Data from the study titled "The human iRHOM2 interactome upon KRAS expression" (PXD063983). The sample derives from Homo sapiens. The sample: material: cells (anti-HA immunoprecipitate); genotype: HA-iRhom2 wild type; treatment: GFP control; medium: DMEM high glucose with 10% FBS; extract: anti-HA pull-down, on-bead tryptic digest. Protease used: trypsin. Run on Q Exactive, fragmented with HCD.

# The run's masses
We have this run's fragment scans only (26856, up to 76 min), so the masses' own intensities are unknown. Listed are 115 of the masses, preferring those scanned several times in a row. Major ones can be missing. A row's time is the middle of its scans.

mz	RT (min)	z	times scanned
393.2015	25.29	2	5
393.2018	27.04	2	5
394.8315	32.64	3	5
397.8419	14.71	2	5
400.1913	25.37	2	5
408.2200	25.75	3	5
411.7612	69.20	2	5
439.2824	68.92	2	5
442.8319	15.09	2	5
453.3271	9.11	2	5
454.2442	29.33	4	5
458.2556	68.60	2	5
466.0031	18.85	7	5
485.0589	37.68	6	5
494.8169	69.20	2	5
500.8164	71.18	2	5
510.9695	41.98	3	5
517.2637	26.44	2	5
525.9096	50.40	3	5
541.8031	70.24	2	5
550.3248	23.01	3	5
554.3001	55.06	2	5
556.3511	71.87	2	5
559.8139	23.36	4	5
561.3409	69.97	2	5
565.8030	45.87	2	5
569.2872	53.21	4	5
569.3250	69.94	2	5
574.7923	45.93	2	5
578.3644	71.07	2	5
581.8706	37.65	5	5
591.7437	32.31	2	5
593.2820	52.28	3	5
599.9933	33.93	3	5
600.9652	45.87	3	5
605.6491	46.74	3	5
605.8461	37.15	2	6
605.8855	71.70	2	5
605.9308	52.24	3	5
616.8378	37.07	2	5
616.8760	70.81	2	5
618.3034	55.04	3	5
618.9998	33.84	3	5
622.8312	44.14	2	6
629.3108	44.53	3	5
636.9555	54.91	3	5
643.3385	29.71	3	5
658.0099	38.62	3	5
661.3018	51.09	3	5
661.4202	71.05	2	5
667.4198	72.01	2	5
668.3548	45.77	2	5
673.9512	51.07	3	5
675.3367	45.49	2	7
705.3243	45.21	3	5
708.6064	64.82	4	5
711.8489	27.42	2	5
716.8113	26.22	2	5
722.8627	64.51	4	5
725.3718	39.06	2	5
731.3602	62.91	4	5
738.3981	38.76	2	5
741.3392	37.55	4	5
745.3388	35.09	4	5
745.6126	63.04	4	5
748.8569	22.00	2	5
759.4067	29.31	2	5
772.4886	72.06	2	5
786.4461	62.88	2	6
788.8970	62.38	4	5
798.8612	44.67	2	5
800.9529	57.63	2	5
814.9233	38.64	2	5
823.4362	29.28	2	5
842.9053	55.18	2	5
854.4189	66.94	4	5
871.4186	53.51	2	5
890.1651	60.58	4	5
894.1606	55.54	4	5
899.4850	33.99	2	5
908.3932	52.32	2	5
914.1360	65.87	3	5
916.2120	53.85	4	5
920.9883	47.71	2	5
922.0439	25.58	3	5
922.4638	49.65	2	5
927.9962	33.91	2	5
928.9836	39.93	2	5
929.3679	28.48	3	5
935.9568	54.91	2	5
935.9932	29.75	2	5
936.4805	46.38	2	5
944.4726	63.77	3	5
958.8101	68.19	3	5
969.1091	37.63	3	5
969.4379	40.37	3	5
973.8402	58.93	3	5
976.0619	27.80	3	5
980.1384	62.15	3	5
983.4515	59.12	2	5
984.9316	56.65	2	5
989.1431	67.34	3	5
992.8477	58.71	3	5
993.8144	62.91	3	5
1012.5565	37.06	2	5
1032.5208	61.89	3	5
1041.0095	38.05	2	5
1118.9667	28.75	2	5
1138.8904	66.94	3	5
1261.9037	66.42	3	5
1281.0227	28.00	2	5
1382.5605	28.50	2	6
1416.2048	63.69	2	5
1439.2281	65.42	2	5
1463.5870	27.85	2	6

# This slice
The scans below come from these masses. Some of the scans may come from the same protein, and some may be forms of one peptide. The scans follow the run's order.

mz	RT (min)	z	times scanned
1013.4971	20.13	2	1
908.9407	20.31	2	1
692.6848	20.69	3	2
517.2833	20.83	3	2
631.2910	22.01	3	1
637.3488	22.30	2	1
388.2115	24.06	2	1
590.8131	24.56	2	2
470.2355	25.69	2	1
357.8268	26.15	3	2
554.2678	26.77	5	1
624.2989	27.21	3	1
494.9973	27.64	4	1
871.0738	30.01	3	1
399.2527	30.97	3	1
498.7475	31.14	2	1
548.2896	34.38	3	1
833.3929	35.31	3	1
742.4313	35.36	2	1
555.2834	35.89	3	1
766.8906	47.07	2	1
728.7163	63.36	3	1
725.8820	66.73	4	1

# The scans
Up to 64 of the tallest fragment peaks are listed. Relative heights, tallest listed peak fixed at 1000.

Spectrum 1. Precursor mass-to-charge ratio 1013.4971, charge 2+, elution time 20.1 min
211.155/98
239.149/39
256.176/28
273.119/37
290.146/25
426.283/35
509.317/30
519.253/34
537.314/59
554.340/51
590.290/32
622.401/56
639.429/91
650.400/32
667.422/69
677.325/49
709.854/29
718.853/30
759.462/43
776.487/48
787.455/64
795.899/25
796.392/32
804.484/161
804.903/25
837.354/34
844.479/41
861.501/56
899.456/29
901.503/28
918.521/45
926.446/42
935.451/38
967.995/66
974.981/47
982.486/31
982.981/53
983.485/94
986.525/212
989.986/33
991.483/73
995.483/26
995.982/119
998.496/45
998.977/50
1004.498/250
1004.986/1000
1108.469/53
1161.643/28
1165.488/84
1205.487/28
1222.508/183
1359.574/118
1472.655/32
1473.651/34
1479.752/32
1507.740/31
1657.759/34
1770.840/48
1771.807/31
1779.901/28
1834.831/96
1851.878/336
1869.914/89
Best candidate: RVLGQLHGGPSSC[Carbamidomethyl]SATGADR 0.99
Peak annotations: 1004.99 (p-NH3^2+), 1851.88 (b19), 1004.50 (p-H2O^2+), 1222.51 (y13), 804.48 (b7), 1359.57 (y14), 1834.83 (b19-NH3), 639.43 (a6), 1869.91 (y19), 1165.49 (y12), 667.42 (b6), 787.46 (b7-NH3), 537.31 (b5-NH3), 861.50 (b8), 1108.47 (y11), 554.34 (b5), 677.33 (y7), 776.49 (a7), 1770.84 (y18), 918.52 (b9), 926.45 (b19^2+), 844.48 (b8-NH3), 239.15 (b2-NH3), 935.45 (y19^2+), 273.12 (y2-NH3), 426.28 (b4), 1657.76 (y17), 837.35 (y8), 519.25 (y5), 1473.65 (y15 13C), 650.40 (b6-NH3), 1472.66 (y15), 590.29 (y6), 796.39 (b16-NH3^2+), 1479.75 (a15), 1507.74 (b15), 718.85 (b14^2+), 709.85 (b14-H2O^2+), 901.50 (b9-NH3), 256.18 (b2), 1205.49 (y13-NH3), 804.90 (b16^2+), 290.15 (y2), 795.90 (b16-H2O^2+)

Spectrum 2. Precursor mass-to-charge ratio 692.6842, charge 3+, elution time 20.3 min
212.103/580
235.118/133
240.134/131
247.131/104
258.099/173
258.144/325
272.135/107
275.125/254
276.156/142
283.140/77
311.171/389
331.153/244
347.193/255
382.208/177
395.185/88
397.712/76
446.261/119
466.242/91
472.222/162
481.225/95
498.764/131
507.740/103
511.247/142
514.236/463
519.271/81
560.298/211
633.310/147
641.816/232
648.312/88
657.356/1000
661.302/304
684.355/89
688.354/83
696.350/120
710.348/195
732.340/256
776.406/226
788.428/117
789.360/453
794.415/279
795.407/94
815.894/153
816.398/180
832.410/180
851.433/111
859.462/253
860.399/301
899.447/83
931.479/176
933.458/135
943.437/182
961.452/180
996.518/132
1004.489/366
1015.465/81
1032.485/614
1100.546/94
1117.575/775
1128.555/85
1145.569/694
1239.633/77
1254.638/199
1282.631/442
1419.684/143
Best candidate: RDQNFAGATAIHHPNVAEK 0.99
Peak annotations: 657.36 (y6), 1117.58 (a11), 1145.57 (b11), 1032.49 (b10), 212.10 (int PN), 514.24 (b4), 789.36 (b7), 1282.63 (b12), 311.17 (int PNV), 1004.49 (a10), 258.14 (y2-H2O), 661.30 (b5), 860.40 (b8), 794.42 (y7), 732.34 (b6), 347.19 (y3), 275.13 (int HH), 331.15 (b5^2+), 641.82 (b12^2+), 776.41 (y7-H2O), 560.30 (y5), 1254.64 (a12), 710.35 (b13^2+), 943.44 (b9-H2O), 961.45 (b9), 816.40 (b15^2+ 13C), 832.41 (a8), 382.21 (int PNVA), 931.48 (y8), 472.22 (b9-H2O^2+), 815.89 (b15^2+), 633.31 (b12-NH3^2+), 1419.68 (b13), 511.25 (int PNVAE), 276.16 (y2), 933.46 (a9), 235.12 (int HP), 446.26 (y4), 272.14 (b2), 247.13 (int HH-CO), 507.74 (b10-H2O^2+), 481.23 (b9^2+), 466.24 (y8^2+), 395.19 (b7^2+), 1128.56 (b11-NH3), 1015.47 (b10-NH3), 397.71 (y7^2+)

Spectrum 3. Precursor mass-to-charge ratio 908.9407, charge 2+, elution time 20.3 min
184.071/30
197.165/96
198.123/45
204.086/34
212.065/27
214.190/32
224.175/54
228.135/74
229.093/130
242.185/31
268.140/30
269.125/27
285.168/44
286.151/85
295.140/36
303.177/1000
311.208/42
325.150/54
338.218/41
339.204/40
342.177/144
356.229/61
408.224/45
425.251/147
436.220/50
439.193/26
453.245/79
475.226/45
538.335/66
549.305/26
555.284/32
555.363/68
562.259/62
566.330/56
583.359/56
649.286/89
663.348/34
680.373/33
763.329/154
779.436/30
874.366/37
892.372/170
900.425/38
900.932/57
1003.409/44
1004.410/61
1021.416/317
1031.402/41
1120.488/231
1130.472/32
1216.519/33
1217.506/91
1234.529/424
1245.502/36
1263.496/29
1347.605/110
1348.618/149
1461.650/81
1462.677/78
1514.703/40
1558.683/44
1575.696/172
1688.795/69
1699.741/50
Best candidate: KINNLNVEENSSGDQR 0.99
Peak annotations: 303.18 (y2), 1234.53 (y11), 1021.42 (y9), 1120.49 (y10), 1575.70 (y14), 892.37 (y8), 763.33 (y7), 1348.62 (y12 13C), 342.18 (int INN), 229.09 (int NN), 1347.61 (y12), 1217.51 (y11-NH3), 649.29 (y6), 286.15 (y2-NH3), 1461.65 (y13), 453.25 (b4-NH3), 228.14 (int IN), 1688.80 (y15), 555.36 (a5), 562.26 (y5), 356.23 (b3), 900.93 (p-NH3^2+ 13C), 566.33 (b5-NH3), 583.36 (b5), 224.18 (b2-H2O), 475.23 (y4), 285.17 (y2-H2O), 1003.41 (y9-H2O), 1558.68 (y14-NH3), 338.22 (b3-H2O), 339.20 (b3-NH3), 1514.70 (b14), 900.43 (p-NH3^2+), 874.37 (y8-H2O), 1216.52 (y11-H2O), 680.37 (b6-NH3), 214.19 (a2), 242.19 (b2), 779.44 (b7-NH3)

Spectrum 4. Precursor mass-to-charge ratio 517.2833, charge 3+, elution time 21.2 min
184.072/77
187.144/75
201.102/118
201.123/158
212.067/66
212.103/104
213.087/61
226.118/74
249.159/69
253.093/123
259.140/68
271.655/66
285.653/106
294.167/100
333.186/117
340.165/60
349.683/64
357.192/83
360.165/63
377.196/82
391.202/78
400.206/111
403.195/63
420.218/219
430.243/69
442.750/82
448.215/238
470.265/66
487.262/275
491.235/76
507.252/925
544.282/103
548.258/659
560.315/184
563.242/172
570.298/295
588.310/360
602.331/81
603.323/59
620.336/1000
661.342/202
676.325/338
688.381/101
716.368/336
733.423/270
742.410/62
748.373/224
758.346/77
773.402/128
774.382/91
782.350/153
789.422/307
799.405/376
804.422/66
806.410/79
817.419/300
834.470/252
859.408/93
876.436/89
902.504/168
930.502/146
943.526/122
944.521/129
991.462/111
Best candidate: RATTGTQTLLSSGTR 0.99
Peak annotations: 620.34 (y6), 507.25 (y5), 799.41 (b8-H2O), 588.31 (b6), 716.37 (b7), 789.42 (a8), 817.42 (b8), 570.30 (b6-H2O), 487.26 (b5), 733.42 (y7), 834.47 (y8), 420.22 (y4), 560.32 (a6), 902.50 (a9), 201.12 (int LS), 930.50 (b9), 944.52 (y9-H2O), 333.19 (y3), 400.21 (b8-H2O^2+), 285.65 (b6-H2O^2+), 602.33 (y6-H2O), 430.24 (b4), 259.14 (y2-NH3), 349.68 (b7-H2O^2+), 403.20 (y4-NH3)

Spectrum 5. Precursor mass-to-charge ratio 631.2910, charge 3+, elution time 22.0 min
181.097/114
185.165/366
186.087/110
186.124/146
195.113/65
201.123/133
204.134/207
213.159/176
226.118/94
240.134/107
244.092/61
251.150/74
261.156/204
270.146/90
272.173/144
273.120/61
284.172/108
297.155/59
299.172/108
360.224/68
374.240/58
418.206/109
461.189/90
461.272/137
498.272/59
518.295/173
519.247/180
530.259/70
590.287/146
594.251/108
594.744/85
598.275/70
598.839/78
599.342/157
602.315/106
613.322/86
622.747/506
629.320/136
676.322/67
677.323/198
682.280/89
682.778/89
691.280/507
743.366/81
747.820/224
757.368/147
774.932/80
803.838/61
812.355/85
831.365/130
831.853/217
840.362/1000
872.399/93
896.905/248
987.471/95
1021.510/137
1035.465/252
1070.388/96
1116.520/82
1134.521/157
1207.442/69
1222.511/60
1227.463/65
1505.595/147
Best candidate: no peptide assigned

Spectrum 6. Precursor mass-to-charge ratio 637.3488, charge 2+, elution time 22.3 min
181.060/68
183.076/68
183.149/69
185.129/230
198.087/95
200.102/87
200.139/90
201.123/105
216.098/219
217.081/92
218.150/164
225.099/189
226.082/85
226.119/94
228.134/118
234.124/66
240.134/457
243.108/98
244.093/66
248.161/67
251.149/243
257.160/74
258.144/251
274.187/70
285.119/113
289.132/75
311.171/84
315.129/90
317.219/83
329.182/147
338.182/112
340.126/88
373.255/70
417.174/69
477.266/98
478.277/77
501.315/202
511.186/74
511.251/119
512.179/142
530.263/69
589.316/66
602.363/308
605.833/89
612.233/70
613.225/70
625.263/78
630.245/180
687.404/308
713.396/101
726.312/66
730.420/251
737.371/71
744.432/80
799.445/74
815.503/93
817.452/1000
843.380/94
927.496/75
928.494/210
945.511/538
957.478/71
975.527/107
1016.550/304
Best candidate: GSLAQSQTGAVVR 0.99
Peak annotations: 817.45 (y8), 945.51 (y9), 240.13 (b3-H2O), 602.36 (y6), 1016.55 (y10), 258.14 (b3), 730.42 (y7), 185.13 (int LA), 216.10 (int QS), 501.32 (y5), 329.18 (b4), 228.13 (int GAV), 201.12 (int SL), 713.40 (y7-NH3), 198.09 (int QS-H2O), 200.10 (int AQ), 311.17 (b4-H2O), 927.50 (y9-H2O), 257.16 (y2-NH3), 799.45 (y8-H2O), 274.19 (y2), 373.26 (y3)

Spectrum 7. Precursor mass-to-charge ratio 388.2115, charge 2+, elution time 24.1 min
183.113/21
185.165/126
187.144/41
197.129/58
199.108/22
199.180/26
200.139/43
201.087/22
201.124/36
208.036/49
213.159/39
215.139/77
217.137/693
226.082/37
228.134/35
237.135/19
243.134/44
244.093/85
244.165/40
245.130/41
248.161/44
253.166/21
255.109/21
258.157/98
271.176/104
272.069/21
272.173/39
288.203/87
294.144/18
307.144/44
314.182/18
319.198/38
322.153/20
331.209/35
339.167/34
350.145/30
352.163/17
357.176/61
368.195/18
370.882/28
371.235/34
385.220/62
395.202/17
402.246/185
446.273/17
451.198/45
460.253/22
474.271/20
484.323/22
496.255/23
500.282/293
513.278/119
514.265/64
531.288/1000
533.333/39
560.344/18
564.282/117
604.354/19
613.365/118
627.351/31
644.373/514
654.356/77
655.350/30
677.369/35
Best candidate: MLAEVGR 0.95
Peak annotations: 531.29 (y5), 217.14 (a2), 644.37 (y6), 513.28 (y5-H2O), 514.27 (y5-NH3), 357.18 (int AEVG), 245.13 (b2), 331.21 (y3), 627.35 (y6-NH3), 460.25 (y4), 201.09 (int AE), 314.18 (y3-NH3)

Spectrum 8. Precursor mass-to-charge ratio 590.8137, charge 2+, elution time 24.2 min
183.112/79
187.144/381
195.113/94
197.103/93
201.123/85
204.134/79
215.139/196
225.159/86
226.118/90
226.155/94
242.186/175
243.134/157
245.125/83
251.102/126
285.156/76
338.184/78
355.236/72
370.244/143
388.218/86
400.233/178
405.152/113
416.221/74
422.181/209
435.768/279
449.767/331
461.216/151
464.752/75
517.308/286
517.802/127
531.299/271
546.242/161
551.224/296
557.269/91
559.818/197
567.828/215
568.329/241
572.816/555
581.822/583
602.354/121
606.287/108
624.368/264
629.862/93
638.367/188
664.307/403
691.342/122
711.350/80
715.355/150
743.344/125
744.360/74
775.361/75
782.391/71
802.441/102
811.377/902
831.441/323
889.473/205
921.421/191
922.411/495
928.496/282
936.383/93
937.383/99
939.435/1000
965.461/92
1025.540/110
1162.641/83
Best candidate: LKQFLEC[Carbamidomethyl]SR 0.99
Peak annotations: 939.44 (y7), 811.38 (y6), 922.41 (y7-NH3), 664.31 (y5), 551.22 (y4), 517.31 (b4), 422.18 (y3), 921.42 (y7-H2O), 242.19 (b2), 461.22 (y7-H2O^2+), 370.24 (b3), 405.15 (y3-NH3), 225.16 (b2-NH3), 245.13 (y2-NH3)

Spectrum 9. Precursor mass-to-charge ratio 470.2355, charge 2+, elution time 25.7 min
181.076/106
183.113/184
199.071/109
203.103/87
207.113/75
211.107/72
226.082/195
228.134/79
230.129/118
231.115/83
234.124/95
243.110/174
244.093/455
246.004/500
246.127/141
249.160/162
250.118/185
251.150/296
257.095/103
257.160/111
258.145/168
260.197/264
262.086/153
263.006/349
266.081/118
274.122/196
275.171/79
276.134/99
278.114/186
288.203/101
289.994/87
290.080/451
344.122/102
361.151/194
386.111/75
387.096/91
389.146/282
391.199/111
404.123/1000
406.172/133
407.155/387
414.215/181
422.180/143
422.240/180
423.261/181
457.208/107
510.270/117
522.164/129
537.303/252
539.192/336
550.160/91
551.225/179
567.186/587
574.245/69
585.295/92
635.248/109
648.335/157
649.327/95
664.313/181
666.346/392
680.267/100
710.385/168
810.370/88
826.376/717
Best candidate: LC[Carbamidomethyl]ENYIK 0.99
Peak annotations: 826.38 (y6), 666.35 (y5), 260.20 (y2), 537.30 (y4), 274.12 (b2), 423.26 (y3), 648.34 (y5-H2O), 246.13 (a2), 680.27 (b5)

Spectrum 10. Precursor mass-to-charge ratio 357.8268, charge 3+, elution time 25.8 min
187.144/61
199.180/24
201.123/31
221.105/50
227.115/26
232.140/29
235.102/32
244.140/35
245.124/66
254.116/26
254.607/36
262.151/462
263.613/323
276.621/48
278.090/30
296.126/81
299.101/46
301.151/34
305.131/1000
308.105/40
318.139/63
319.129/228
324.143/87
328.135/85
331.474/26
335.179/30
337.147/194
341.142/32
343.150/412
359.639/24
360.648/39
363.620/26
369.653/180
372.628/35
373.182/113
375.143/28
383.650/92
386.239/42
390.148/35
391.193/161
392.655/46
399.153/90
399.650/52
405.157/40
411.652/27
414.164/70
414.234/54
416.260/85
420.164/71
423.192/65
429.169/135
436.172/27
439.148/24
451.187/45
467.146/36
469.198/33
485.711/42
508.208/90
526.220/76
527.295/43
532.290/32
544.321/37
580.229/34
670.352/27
Best candidate: TLLEGEESR and a calcium ion in place of two protons (+37.947 Da), position not fixed by the fragments 0.90
Peak annotations: 262.15 (y2), 391.19 (y3), 429.17 (y7^2+), 373.18 (y3-H2O), 324.14 (y8^3+), 420.16 (y7-H2O^2+), 245.12 (y2-NH3), 187.14 (a2), 451.19 (int LLE[Cation:Ca]G), 485.71 (y8^2+), 467.15 (int LE[Cation:Ca]GE), 372.63 (y6^2+), 244.14 (y2-H2O), 363.62 (y6-H2O^2+)

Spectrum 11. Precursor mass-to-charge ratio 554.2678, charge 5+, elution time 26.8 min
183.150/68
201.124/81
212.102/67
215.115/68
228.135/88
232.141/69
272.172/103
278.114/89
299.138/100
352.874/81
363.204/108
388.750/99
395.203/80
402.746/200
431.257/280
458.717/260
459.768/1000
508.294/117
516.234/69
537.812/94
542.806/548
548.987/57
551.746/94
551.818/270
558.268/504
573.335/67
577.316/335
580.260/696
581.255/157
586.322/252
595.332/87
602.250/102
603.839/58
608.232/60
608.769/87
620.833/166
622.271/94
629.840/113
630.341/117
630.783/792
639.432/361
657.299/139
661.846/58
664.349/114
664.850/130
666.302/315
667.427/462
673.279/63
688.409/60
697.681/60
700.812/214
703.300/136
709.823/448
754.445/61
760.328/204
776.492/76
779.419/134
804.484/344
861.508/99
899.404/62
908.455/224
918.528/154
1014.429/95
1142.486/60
Relative to scan 1, the neutral mass is about 741.32 Da heavier. Recurring here: scan 1's b6, b7, b8 and b9.
Best candidate: RVLGQLHGGPSSC[Carbamidomethyl]SATGADRSDYYGR 0.99
Peak annotations: 459.77 (b9^2+), 630.78 (y11^2+), 580.26 (y10^2+), 542.81 (b11-H2O^2+), 558.27 (y4), 667.43 (b6), 709.82 (y13^2+), 639.43 (a6), 804.48 (b7), 666.30 (y12^2+), 431.26 (b8^2+), 458.72 (y7^2+), 586.32 (b12-H2O^2+), 700.81 (y13-H2O^2+), 760.33 (y6), 402.75 (b7^2+), 918.53 (b9), 657.30 (y12-H2O^2+), 508.29 (b10^2+), 861.51 (b8), 1014.43 (y8-NH3), 551.75 (y9^2+), 622.27 (y11-NH3^2+), 595.33 (b12^2+), 395.20 (y3), 776.49 (a7), 516.23 (y8^2+), 232.14 (y2), 215.12 (y2-NH3), 212.10 (int GGP), 899.40 (y7-NH3), 1142.49 (y10-NH3)

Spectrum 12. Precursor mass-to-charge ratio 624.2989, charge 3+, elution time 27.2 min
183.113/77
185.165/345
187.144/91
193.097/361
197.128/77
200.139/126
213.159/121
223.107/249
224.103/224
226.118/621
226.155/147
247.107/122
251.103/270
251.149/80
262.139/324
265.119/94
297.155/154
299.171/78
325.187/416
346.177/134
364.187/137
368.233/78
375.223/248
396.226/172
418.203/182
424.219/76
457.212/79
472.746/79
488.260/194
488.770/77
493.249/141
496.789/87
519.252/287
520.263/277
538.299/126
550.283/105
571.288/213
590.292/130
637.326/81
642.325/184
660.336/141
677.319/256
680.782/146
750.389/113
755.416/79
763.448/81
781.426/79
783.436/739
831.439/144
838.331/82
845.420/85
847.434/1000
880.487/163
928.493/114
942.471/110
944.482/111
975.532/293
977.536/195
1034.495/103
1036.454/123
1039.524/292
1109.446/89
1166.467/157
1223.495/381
Best candidate: no confident match

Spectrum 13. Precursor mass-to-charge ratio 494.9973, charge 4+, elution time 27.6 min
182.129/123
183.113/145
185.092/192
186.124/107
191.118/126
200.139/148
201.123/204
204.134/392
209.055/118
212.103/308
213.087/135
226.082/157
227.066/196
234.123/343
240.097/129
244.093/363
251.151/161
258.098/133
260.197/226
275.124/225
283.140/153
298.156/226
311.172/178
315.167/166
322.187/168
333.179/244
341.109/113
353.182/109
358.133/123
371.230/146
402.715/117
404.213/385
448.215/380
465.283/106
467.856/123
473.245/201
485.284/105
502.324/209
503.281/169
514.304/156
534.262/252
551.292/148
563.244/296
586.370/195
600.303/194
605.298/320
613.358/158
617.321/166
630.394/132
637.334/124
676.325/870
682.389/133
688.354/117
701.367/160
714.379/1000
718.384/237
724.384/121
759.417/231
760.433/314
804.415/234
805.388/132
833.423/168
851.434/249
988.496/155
Best candidate: DQNFAGATAIHHPNVAEK[Carbamidomethyl] 0.65; DQNFAGATAIHHPNVAE[Carbamidomethyl]K 0.05
Peak annotations (top candidate): 714.38 (y6), 204.13 (y1), 404.21 (y3), 244.09 (b2), 851.43 (y7), 333.18 (y2), 227.07 (b2-NH3), 600.30 (y5-NH3), 311.17 (int PNV), 503.28 (y4), 833.42 (y7-H2O), 322.19 (int AIH), 617.32 (y5), 315.17 (y2-H2O), 701.37 (y13^2+), 226.08 (b2-H2O), 988.50 (y8), 551.29 (y9^2+), 637.33 (y11^2+), 358.13 (b3), 341.11 (b3-NH3), 186.12 (y1-H2O)

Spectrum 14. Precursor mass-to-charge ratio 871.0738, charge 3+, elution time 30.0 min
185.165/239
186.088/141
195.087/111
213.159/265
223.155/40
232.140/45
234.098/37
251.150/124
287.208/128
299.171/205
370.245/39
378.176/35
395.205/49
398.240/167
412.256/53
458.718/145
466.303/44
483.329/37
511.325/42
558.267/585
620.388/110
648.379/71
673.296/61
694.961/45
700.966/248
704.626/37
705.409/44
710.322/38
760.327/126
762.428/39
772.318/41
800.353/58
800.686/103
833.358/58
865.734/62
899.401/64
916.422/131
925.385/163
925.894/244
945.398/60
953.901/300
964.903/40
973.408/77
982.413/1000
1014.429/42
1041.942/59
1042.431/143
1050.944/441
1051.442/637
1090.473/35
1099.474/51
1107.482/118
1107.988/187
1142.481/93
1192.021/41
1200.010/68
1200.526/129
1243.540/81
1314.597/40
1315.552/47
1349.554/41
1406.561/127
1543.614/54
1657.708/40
Compared with scan 11, this peptide measures about 156.10 Da lighter. The peaks in common include scan 11's y2, y3, y4, y6 and y7^2+. Shifted by that mass: that scan's b6 to 511.33 (b5 here), b7 to 648.38 (b6 here), b8 to 705.41 (b7 here), b9 to 762.43 (b8 here).
Best candidate: VLGQLHGGPSSC[Carbamidomethyl]SATGADRSDYYGR 0.99
Peak annotations: 982.41 (y19^2+), 1051.44 (y20^2+ 13C), 558.27 (y4), 1050.94 (y20^2+), 953.90 (y18^2+), 213.16 (b2), 925.89 (y17^2+ 13C), 185.17 (a2), 299.17 (int LGQ), 1107.99 (y21^2+ 13C), 398.24 (b4), 925.39 (y17^2+), 458.72 (y7^2+), 1042.43 (y20-NH3^2+), 186.09 (int GQ), 916.42 (y7), 760.33 (y6), 251.15 (int LH), 1107.48 (y21^2+), 195.09 (int HG), 620.39 (a6), 800.69 (y23^3+ 13C), 1142.48 (y10-NH3), 1243.54 (y11-NH3), 973.41 (y19-H2O^2+), 648.38 (b6), 1200.01 (y23^2+), 899.40 (y7-NH3), 673.30 (y5), 945.40 (y18-NH3^2+), 1041.94 (y20-H2O^2+), 833.36 (y15^2+), 800.35 (y23^3+), 412.26 (int LGQL), 395.21 (y3), 232.14 (y2), 705.41 (b7), 511.33 (b5), 1014.43 (y8-NH3), 223.16 (int LH-CO), 370.25 (a4), 762.43 (b8), 483.33 (a5), 378.18 (y3-NH3)

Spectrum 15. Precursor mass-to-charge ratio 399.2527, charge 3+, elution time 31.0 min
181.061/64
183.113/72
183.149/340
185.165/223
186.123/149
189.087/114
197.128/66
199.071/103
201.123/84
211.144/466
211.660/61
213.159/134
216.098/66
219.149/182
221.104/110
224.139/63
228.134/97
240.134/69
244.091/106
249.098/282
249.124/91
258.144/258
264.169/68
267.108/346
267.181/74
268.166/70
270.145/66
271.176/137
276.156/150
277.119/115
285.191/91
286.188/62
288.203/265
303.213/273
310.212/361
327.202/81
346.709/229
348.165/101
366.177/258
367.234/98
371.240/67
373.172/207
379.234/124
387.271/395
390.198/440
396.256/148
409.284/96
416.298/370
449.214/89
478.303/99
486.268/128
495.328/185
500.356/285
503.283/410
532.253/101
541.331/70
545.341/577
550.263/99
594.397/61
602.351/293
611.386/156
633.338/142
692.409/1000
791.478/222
Best candidate: GKPLVVVINEK 0.99
Peak annotations: 390.20 (y3), 503.28 (y4), 310.21 (int PLV), 602.35 (y5), 258.14 (y2-H2O), 373.17 (y3-NH3), 495.33 (b5), 276.16 (y2), 186.12 (b2), 396.26 (b4), 379.23 (b4-NH3), 478.30 (b5-NH3), 409.28 (int PLVV), 327.20 (int VIN), 594.40 (b6)

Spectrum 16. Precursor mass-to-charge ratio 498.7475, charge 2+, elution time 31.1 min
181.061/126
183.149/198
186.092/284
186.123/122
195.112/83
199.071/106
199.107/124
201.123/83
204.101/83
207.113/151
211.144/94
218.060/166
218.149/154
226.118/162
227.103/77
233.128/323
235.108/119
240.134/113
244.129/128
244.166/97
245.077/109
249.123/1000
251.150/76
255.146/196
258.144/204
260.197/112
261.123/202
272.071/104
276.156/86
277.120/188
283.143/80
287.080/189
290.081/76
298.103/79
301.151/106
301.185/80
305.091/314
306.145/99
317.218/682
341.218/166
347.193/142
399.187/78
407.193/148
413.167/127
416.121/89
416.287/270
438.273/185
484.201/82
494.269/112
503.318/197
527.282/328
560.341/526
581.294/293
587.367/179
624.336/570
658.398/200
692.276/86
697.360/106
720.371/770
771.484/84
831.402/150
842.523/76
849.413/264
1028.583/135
Best candidate: FEC[Carbamidomethyl]GSVGLK 0.99
Peak annotations: 249.12 (a2), 720.37 (y7), 317.22 (y3), 560.34 (y6), 305.09 (int C[Carbamidomethyl]GS), 416.29 (y4), 849.41 (y8), 503.32 (y5), 287.08 (int C[Carbamidomethyl]GS-H2O), 277.12 (b2), 226.12 (int GSV-H2O), 831.40 (y8-H2O), 244.13 (int GSV), 260.20 (y2), 301.15 (int GSVG)

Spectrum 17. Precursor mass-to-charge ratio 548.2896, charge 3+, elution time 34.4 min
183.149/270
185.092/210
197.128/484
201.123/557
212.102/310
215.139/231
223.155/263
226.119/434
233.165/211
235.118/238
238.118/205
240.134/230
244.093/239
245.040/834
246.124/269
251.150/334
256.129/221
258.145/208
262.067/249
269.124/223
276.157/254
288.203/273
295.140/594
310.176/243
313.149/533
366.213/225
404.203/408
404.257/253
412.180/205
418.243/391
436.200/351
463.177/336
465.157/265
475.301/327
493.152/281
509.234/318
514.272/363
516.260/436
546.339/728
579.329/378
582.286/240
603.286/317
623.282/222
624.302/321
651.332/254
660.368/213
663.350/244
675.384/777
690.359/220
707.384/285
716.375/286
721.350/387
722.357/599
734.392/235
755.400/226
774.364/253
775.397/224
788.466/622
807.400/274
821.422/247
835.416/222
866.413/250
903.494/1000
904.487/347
Best candidate: [Delta:H(2)C(2)]-AGTGVDNVDLEAATRK 0.85
Peak annotations: 903.49 (y8), 675.38 (y6), 546.34 (y5), 788.47 (y7), 722.36 (b8-H2O), 295.14 (b4-H2O), 313.15 (b4), 475.30 (y4), 509.23 (b6-H2O), 404.26 (y3), 240.13 (int TGV-H2O), 623.28 (b7-H2O), 256.13 (b3), 258.15 (int TGV), 238.12 (b3-H2O)

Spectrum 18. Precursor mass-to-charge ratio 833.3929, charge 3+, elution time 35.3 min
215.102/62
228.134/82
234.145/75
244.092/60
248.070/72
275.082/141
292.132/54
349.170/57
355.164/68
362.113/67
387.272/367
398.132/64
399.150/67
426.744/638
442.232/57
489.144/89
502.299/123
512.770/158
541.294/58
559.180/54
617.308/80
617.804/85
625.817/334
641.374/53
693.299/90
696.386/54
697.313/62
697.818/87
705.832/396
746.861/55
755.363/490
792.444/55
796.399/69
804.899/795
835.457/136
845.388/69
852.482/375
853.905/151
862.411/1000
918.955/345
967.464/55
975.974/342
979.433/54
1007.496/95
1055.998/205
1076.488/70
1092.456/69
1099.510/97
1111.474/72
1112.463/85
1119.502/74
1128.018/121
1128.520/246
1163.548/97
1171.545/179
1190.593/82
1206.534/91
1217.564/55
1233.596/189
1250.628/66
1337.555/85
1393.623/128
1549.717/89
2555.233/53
Best candidate: GVSGSC[Carbamidomethyl]NIDVVC[Carbamidomethyl]PEGN[Deamidated]GHRDVIR 0.99
Peak annotations: 862.41 (y15^2+), 804.90 (y14^2+), 426.74 (y7^2+), 755.36 (y13^2+), 705.83 (y12^2+), 852.48 (y7), 387.27 (y3), 918.96 (y16^2+), 975.97 (y17^2+), 625.82 (y11^2+), 1128.52 (y20^2+ 13C), 1056.00 (y18^2+), 1233.60 (y11-NH3), 1171.55 (y21^2+), 512.77 (y9^2+), 853.91 (y15-NH3^2+), 275.08 (int C[Carbamidomethyl]N), 835.46 (y7-NH3), 1393.62 (y12-NH3), 502.30 (y4), 1128.02 (y20^2+), 1099.51 (y19^2+), 1007.50 (y9-NH3), 697.82 (y12-NH3^2+ 13C), 617.80 (y11-NH3^2+ 13C), 228.13 (int NI), 617.31 (y11-NH3^2+), 1119.50 (y20-NH3^2+), 248.07 (int SC[Carbamidomethyl]), 362.11 (int SC[Carbamidomethyl]N), 399.15 (int PEGN[Deamidated]), 1250.63 (y11), 697.31 (y12-NH3^2+), 215.10 (int DV), 442.23 (int NIDV), 967.46 (y17-NH3^2+), 746.86 (y13-NH3^2+), 641.37 (y5-NH3)

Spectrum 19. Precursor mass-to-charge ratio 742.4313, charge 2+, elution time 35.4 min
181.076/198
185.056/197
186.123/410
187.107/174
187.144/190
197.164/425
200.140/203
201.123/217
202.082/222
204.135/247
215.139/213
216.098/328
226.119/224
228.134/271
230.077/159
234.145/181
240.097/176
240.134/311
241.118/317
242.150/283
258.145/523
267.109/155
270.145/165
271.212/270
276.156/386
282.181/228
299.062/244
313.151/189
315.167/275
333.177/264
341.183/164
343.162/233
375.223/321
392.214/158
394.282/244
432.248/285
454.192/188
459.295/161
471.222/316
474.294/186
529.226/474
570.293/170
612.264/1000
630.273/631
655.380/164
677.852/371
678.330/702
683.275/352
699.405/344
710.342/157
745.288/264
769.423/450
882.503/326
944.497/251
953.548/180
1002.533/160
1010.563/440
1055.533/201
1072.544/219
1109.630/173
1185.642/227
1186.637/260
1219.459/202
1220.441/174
Best candidate: K[Carbamidomethyl]ILQDGGLQVVEK 0.85
Peak annotations: 258.15 (y2-H2O), 769.42 (b7), 1010.56 (b9), 276.16 (y2), 882.50 (b8), 375.22 (y3), 228.13 (int GGL), 271.21 (a2), 1186.64 (y11 13C), 944.50 (y9), 394.28 (b3-H2O), 343.16 (int DGGL), 282.18 (b2-NH3), 1185.64 (y11), 1072.54 (y10), 1055.53 (y10-NH3), 474.29 (y4), 1109.63 (b10), 655.38 (b5), 230.08 (int DGG)

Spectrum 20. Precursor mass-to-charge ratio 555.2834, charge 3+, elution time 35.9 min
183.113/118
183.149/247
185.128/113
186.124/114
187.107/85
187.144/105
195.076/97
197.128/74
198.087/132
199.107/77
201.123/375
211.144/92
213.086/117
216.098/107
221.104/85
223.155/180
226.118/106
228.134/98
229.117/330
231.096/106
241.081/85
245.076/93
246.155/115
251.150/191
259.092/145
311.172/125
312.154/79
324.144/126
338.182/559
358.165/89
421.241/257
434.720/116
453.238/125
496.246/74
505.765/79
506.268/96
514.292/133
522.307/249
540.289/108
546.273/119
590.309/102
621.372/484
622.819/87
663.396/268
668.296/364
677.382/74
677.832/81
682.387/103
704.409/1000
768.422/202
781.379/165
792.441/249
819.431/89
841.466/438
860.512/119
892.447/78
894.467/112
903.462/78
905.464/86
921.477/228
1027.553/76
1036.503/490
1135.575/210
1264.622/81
Best candidate: KVETDWHM[Oxidation]VYLAR 0.90
Peak annotations: 704.41 (y6-CH4SO), 621.37 (y5), 841.47 (y7-CH4SO), 421.24 (y7-CH4SO^2+), 522.31 (y4), 768.42 (y6), 453.24 (y7^2+), 546.27 (y8^2+), 246.16 (y2), 211.14 (b2-NH3), 905.46 (y7), 1027.55 (y8-CH4SO)

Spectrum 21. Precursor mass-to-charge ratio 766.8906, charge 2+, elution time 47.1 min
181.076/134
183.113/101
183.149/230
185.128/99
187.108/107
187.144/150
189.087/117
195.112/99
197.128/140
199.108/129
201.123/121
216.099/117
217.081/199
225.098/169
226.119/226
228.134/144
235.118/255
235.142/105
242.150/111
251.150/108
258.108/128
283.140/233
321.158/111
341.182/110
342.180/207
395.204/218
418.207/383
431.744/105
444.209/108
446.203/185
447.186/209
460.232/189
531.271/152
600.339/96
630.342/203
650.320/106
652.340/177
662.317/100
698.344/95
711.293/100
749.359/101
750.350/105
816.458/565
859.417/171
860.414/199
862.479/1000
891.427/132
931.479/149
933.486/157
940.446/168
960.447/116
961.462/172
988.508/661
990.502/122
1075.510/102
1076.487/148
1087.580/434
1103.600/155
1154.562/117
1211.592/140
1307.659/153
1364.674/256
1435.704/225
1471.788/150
Best candidate: PAGGYVGDSALQLER 0.99
Peak annotations: 988.51 (y9), 816.46 (y7), 1087.58 (y10), 418.21 (a5), 1364.67 (y13), 283.14 (b4), 226.12 (b3), 1435.70 (y14), 446.20 (b5), 1307.66 (y12), 931.48 (y8), 1211.59 (b13-H2O)

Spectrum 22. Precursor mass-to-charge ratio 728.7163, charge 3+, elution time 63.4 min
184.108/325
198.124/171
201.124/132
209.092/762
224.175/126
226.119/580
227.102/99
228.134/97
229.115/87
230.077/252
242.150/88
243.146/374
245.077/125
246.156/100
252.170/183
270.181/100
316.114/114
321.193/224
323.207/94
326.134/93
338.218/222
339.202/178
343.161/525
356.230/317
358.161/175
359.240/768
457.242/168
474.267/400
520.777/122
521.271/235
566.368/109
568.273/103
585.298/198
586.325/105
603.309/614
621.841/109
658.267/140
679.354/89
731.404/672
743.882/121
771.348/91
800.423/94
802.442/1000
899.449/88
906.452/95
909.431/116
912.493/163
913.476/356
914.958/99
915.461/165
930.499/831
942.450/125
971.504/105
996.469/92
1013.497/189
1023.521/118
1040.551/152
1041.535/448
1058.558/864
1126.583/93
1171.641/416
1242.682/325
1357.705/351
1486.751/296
Best candidate: NKLNDLEDALQQAKEDLAR 0.99
Peak annotations: 802.44 (y7), 1058.56 (y9), 930.50 (y8), 359.24 (y3), 731.40 (y6), 603.31 (y5), 226.12 (b2-NH3), 343.16 (int LND), 1041.54 (y9-NH3), 1171.64 (y10), 474.27 (y4), 243.15 (b2), 913.48 (y8-NH3), 1357.71 (y12), 1242.68 (y11), 356.23 (b3), 1486.75 (y13), 230.08 (int ND), 521.27 (y9-NH3^2+), 338.22 (b3-H2O), 585.30 (b5), 1013.50 (b9), 339.20 (b3-NH3), 358.16 (int DLE), 457.24 (y4-NH3), 915.46 (y16^2+ 13C), 912.49 (y8-H2O), 1040.55 (y9-H2O), 942.45 (b8), 245.08 (int ED), 520.78 (y9-H2O^2+), 743.88 (y13^2+), 316.11 (int EDA), 621.84 (y11^2+), 586.33 (y10^2+), 971.50 (y17^2+), 568.27 (b5-NH3), 246.16 (y2), 914.96 (y16^2+), 228.13 (int LN), 800.42 (y14^2+), 1126.58 (b10), 996.47 (b9-NH3), 679.35 (y12^2+), 242.15 (int LQ)

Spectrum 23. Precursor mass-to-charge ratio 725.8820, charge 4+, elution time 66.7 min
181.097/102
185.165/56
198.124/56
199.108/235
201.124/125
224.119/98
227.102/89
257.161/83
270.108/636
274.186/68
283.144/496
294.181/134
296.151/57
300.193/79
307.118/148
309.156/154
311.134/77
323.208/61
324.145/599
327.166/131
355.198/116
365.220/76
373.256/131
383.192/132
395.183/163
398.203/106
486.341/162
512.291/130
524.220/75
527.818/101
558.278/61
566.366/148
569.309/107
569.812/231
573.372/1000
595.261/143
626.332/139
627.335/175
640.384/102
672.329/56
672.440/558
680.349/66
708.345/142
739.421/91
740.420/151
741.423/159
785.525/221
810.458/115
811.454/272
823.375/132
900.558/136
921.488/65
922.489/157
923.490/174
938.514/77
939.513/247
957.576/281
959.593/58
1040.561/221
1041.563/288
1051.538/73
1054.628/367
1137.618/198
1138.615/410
Best candidate: no peptide assigned

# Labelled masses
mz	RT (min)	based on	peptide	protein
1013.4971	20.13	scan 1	RVLGQLHGGPSSC[Carbamidomethyl]SATGADR	Lysyl endopeptidase (Q7M135) of Lysobacter enzymogenes, a contaminant
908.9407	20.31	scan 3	KINNLNVEENSSGDQR	MAGED1
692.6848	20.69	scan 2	RDQNFAGATAIHHPNVAEK	Lysyl endopeptidase (Q7M135) of Lysobacter enzymogenes, a contaminant
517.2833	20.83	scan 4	RATTGTQTLLSSGTR	SUGP2
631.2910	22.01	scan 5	unknown	-
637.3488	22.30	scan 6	GSLAQSQTGAVVR	Lysyl endopeptidase (Q7M135) of Lysobacter enzymogenes, a contaminant
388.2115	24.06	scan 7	MLAEVGR	METTL13
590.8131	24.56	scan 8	LKQFLEC[Carbamidomethyl]SR	IPO11
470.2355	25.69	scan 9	LC[Carbamidomethyl]ENYIK	UNC45A
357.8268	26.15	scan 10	TLLEGEESR plus a calcium ion in place of two protons (+37.947 Da), site not determined	KRT1 (or a close relative), a contaminant
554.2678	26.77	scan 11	RVLGQLHGGPSSC[Carbamidomethyl]SATGADRSDYYGR	Lysyl endopeptidase (Q7M135) of Lysobacter enzymogenes, a contaminant
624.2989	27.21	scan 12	unknown	-
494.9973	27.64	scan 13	DQNFAGATAIHHPNVAEK[Carbamidomethyl] (uncertain)	Lysyl endopeptidase (Q7M135) of Lysobacter enzymogenes, a contaminant, if the peptide is right
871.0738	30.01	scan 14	VLGQLHGGPSSC[Carbamidomethyl]SATGADRSDYYGR	Lysyl endopeptidase (Q7M135) of Lysobacter enzymogenes, a contaminant
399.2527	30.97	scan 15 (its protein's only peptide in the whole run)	GKPLVVVINEK	ALG13 (rests on one peptide)
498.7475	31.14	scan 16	FEC[Carbamidomethyl]GSVGLK	NGLY1
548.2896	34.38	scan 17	[Delta:H(2)C(2)]-AGTGVDNVDLEAATRK	PHGDH
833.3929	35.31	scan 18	GVSGSC[Carbamidomethyl]NIDVVC[Carbamidomethyl]PEGN[Deamidated]GHRDVIR	Lysyl endopeptidase (Q7M135) of Lysobacter enzymogenes, a contaminant
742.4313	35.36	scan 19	K[Carbamidomethyl]ILQDGGLQVVEK	PHGDH
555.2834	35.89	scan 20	KVETDWHM[Oxidation]VYLAR	NGLY1
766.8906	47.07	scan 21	PAGGYVGDSALQLER	TUBB6
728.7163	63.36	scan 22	NKLNDLEDALQQAKEDLAR	KRT1 (or a close relative), a contaminant
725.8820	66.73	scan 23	unknown	-

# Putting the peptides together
- Scans 1, 2, 6, 11, 14 and 18: 6 peptides of Lysyl endopeptidase (Q7M135, Lysobacter enzymogenes), a common contaminant. These scans cover residues 1-23, 94-106, 137-155 and 204-229 of its 269 residues. Scan 13 may belong here too.
- Scans 10 and 22: 2 peptides of Keratin, type II cytoskeletal 1 (KRT1, P04264), a common contaminant. These scans cover residues 442-460 and 484-492 of its 644 residues.
- Scans 16 and 20: 2 peptides of Peptide-N(4)-(N-acetyl-beta-glucosaminyl)asparagine amidase (NGLY1, Q96IV0). These scans cover residues 530-542 and 555-563 of its 654 residues.
- Scans 17 and 19: 2 peptides of D-3-phosphoglycerate dehydrogenase (PHGDH, O43175). These scans cover residues 21-33 and 76-91 of its 533 residues.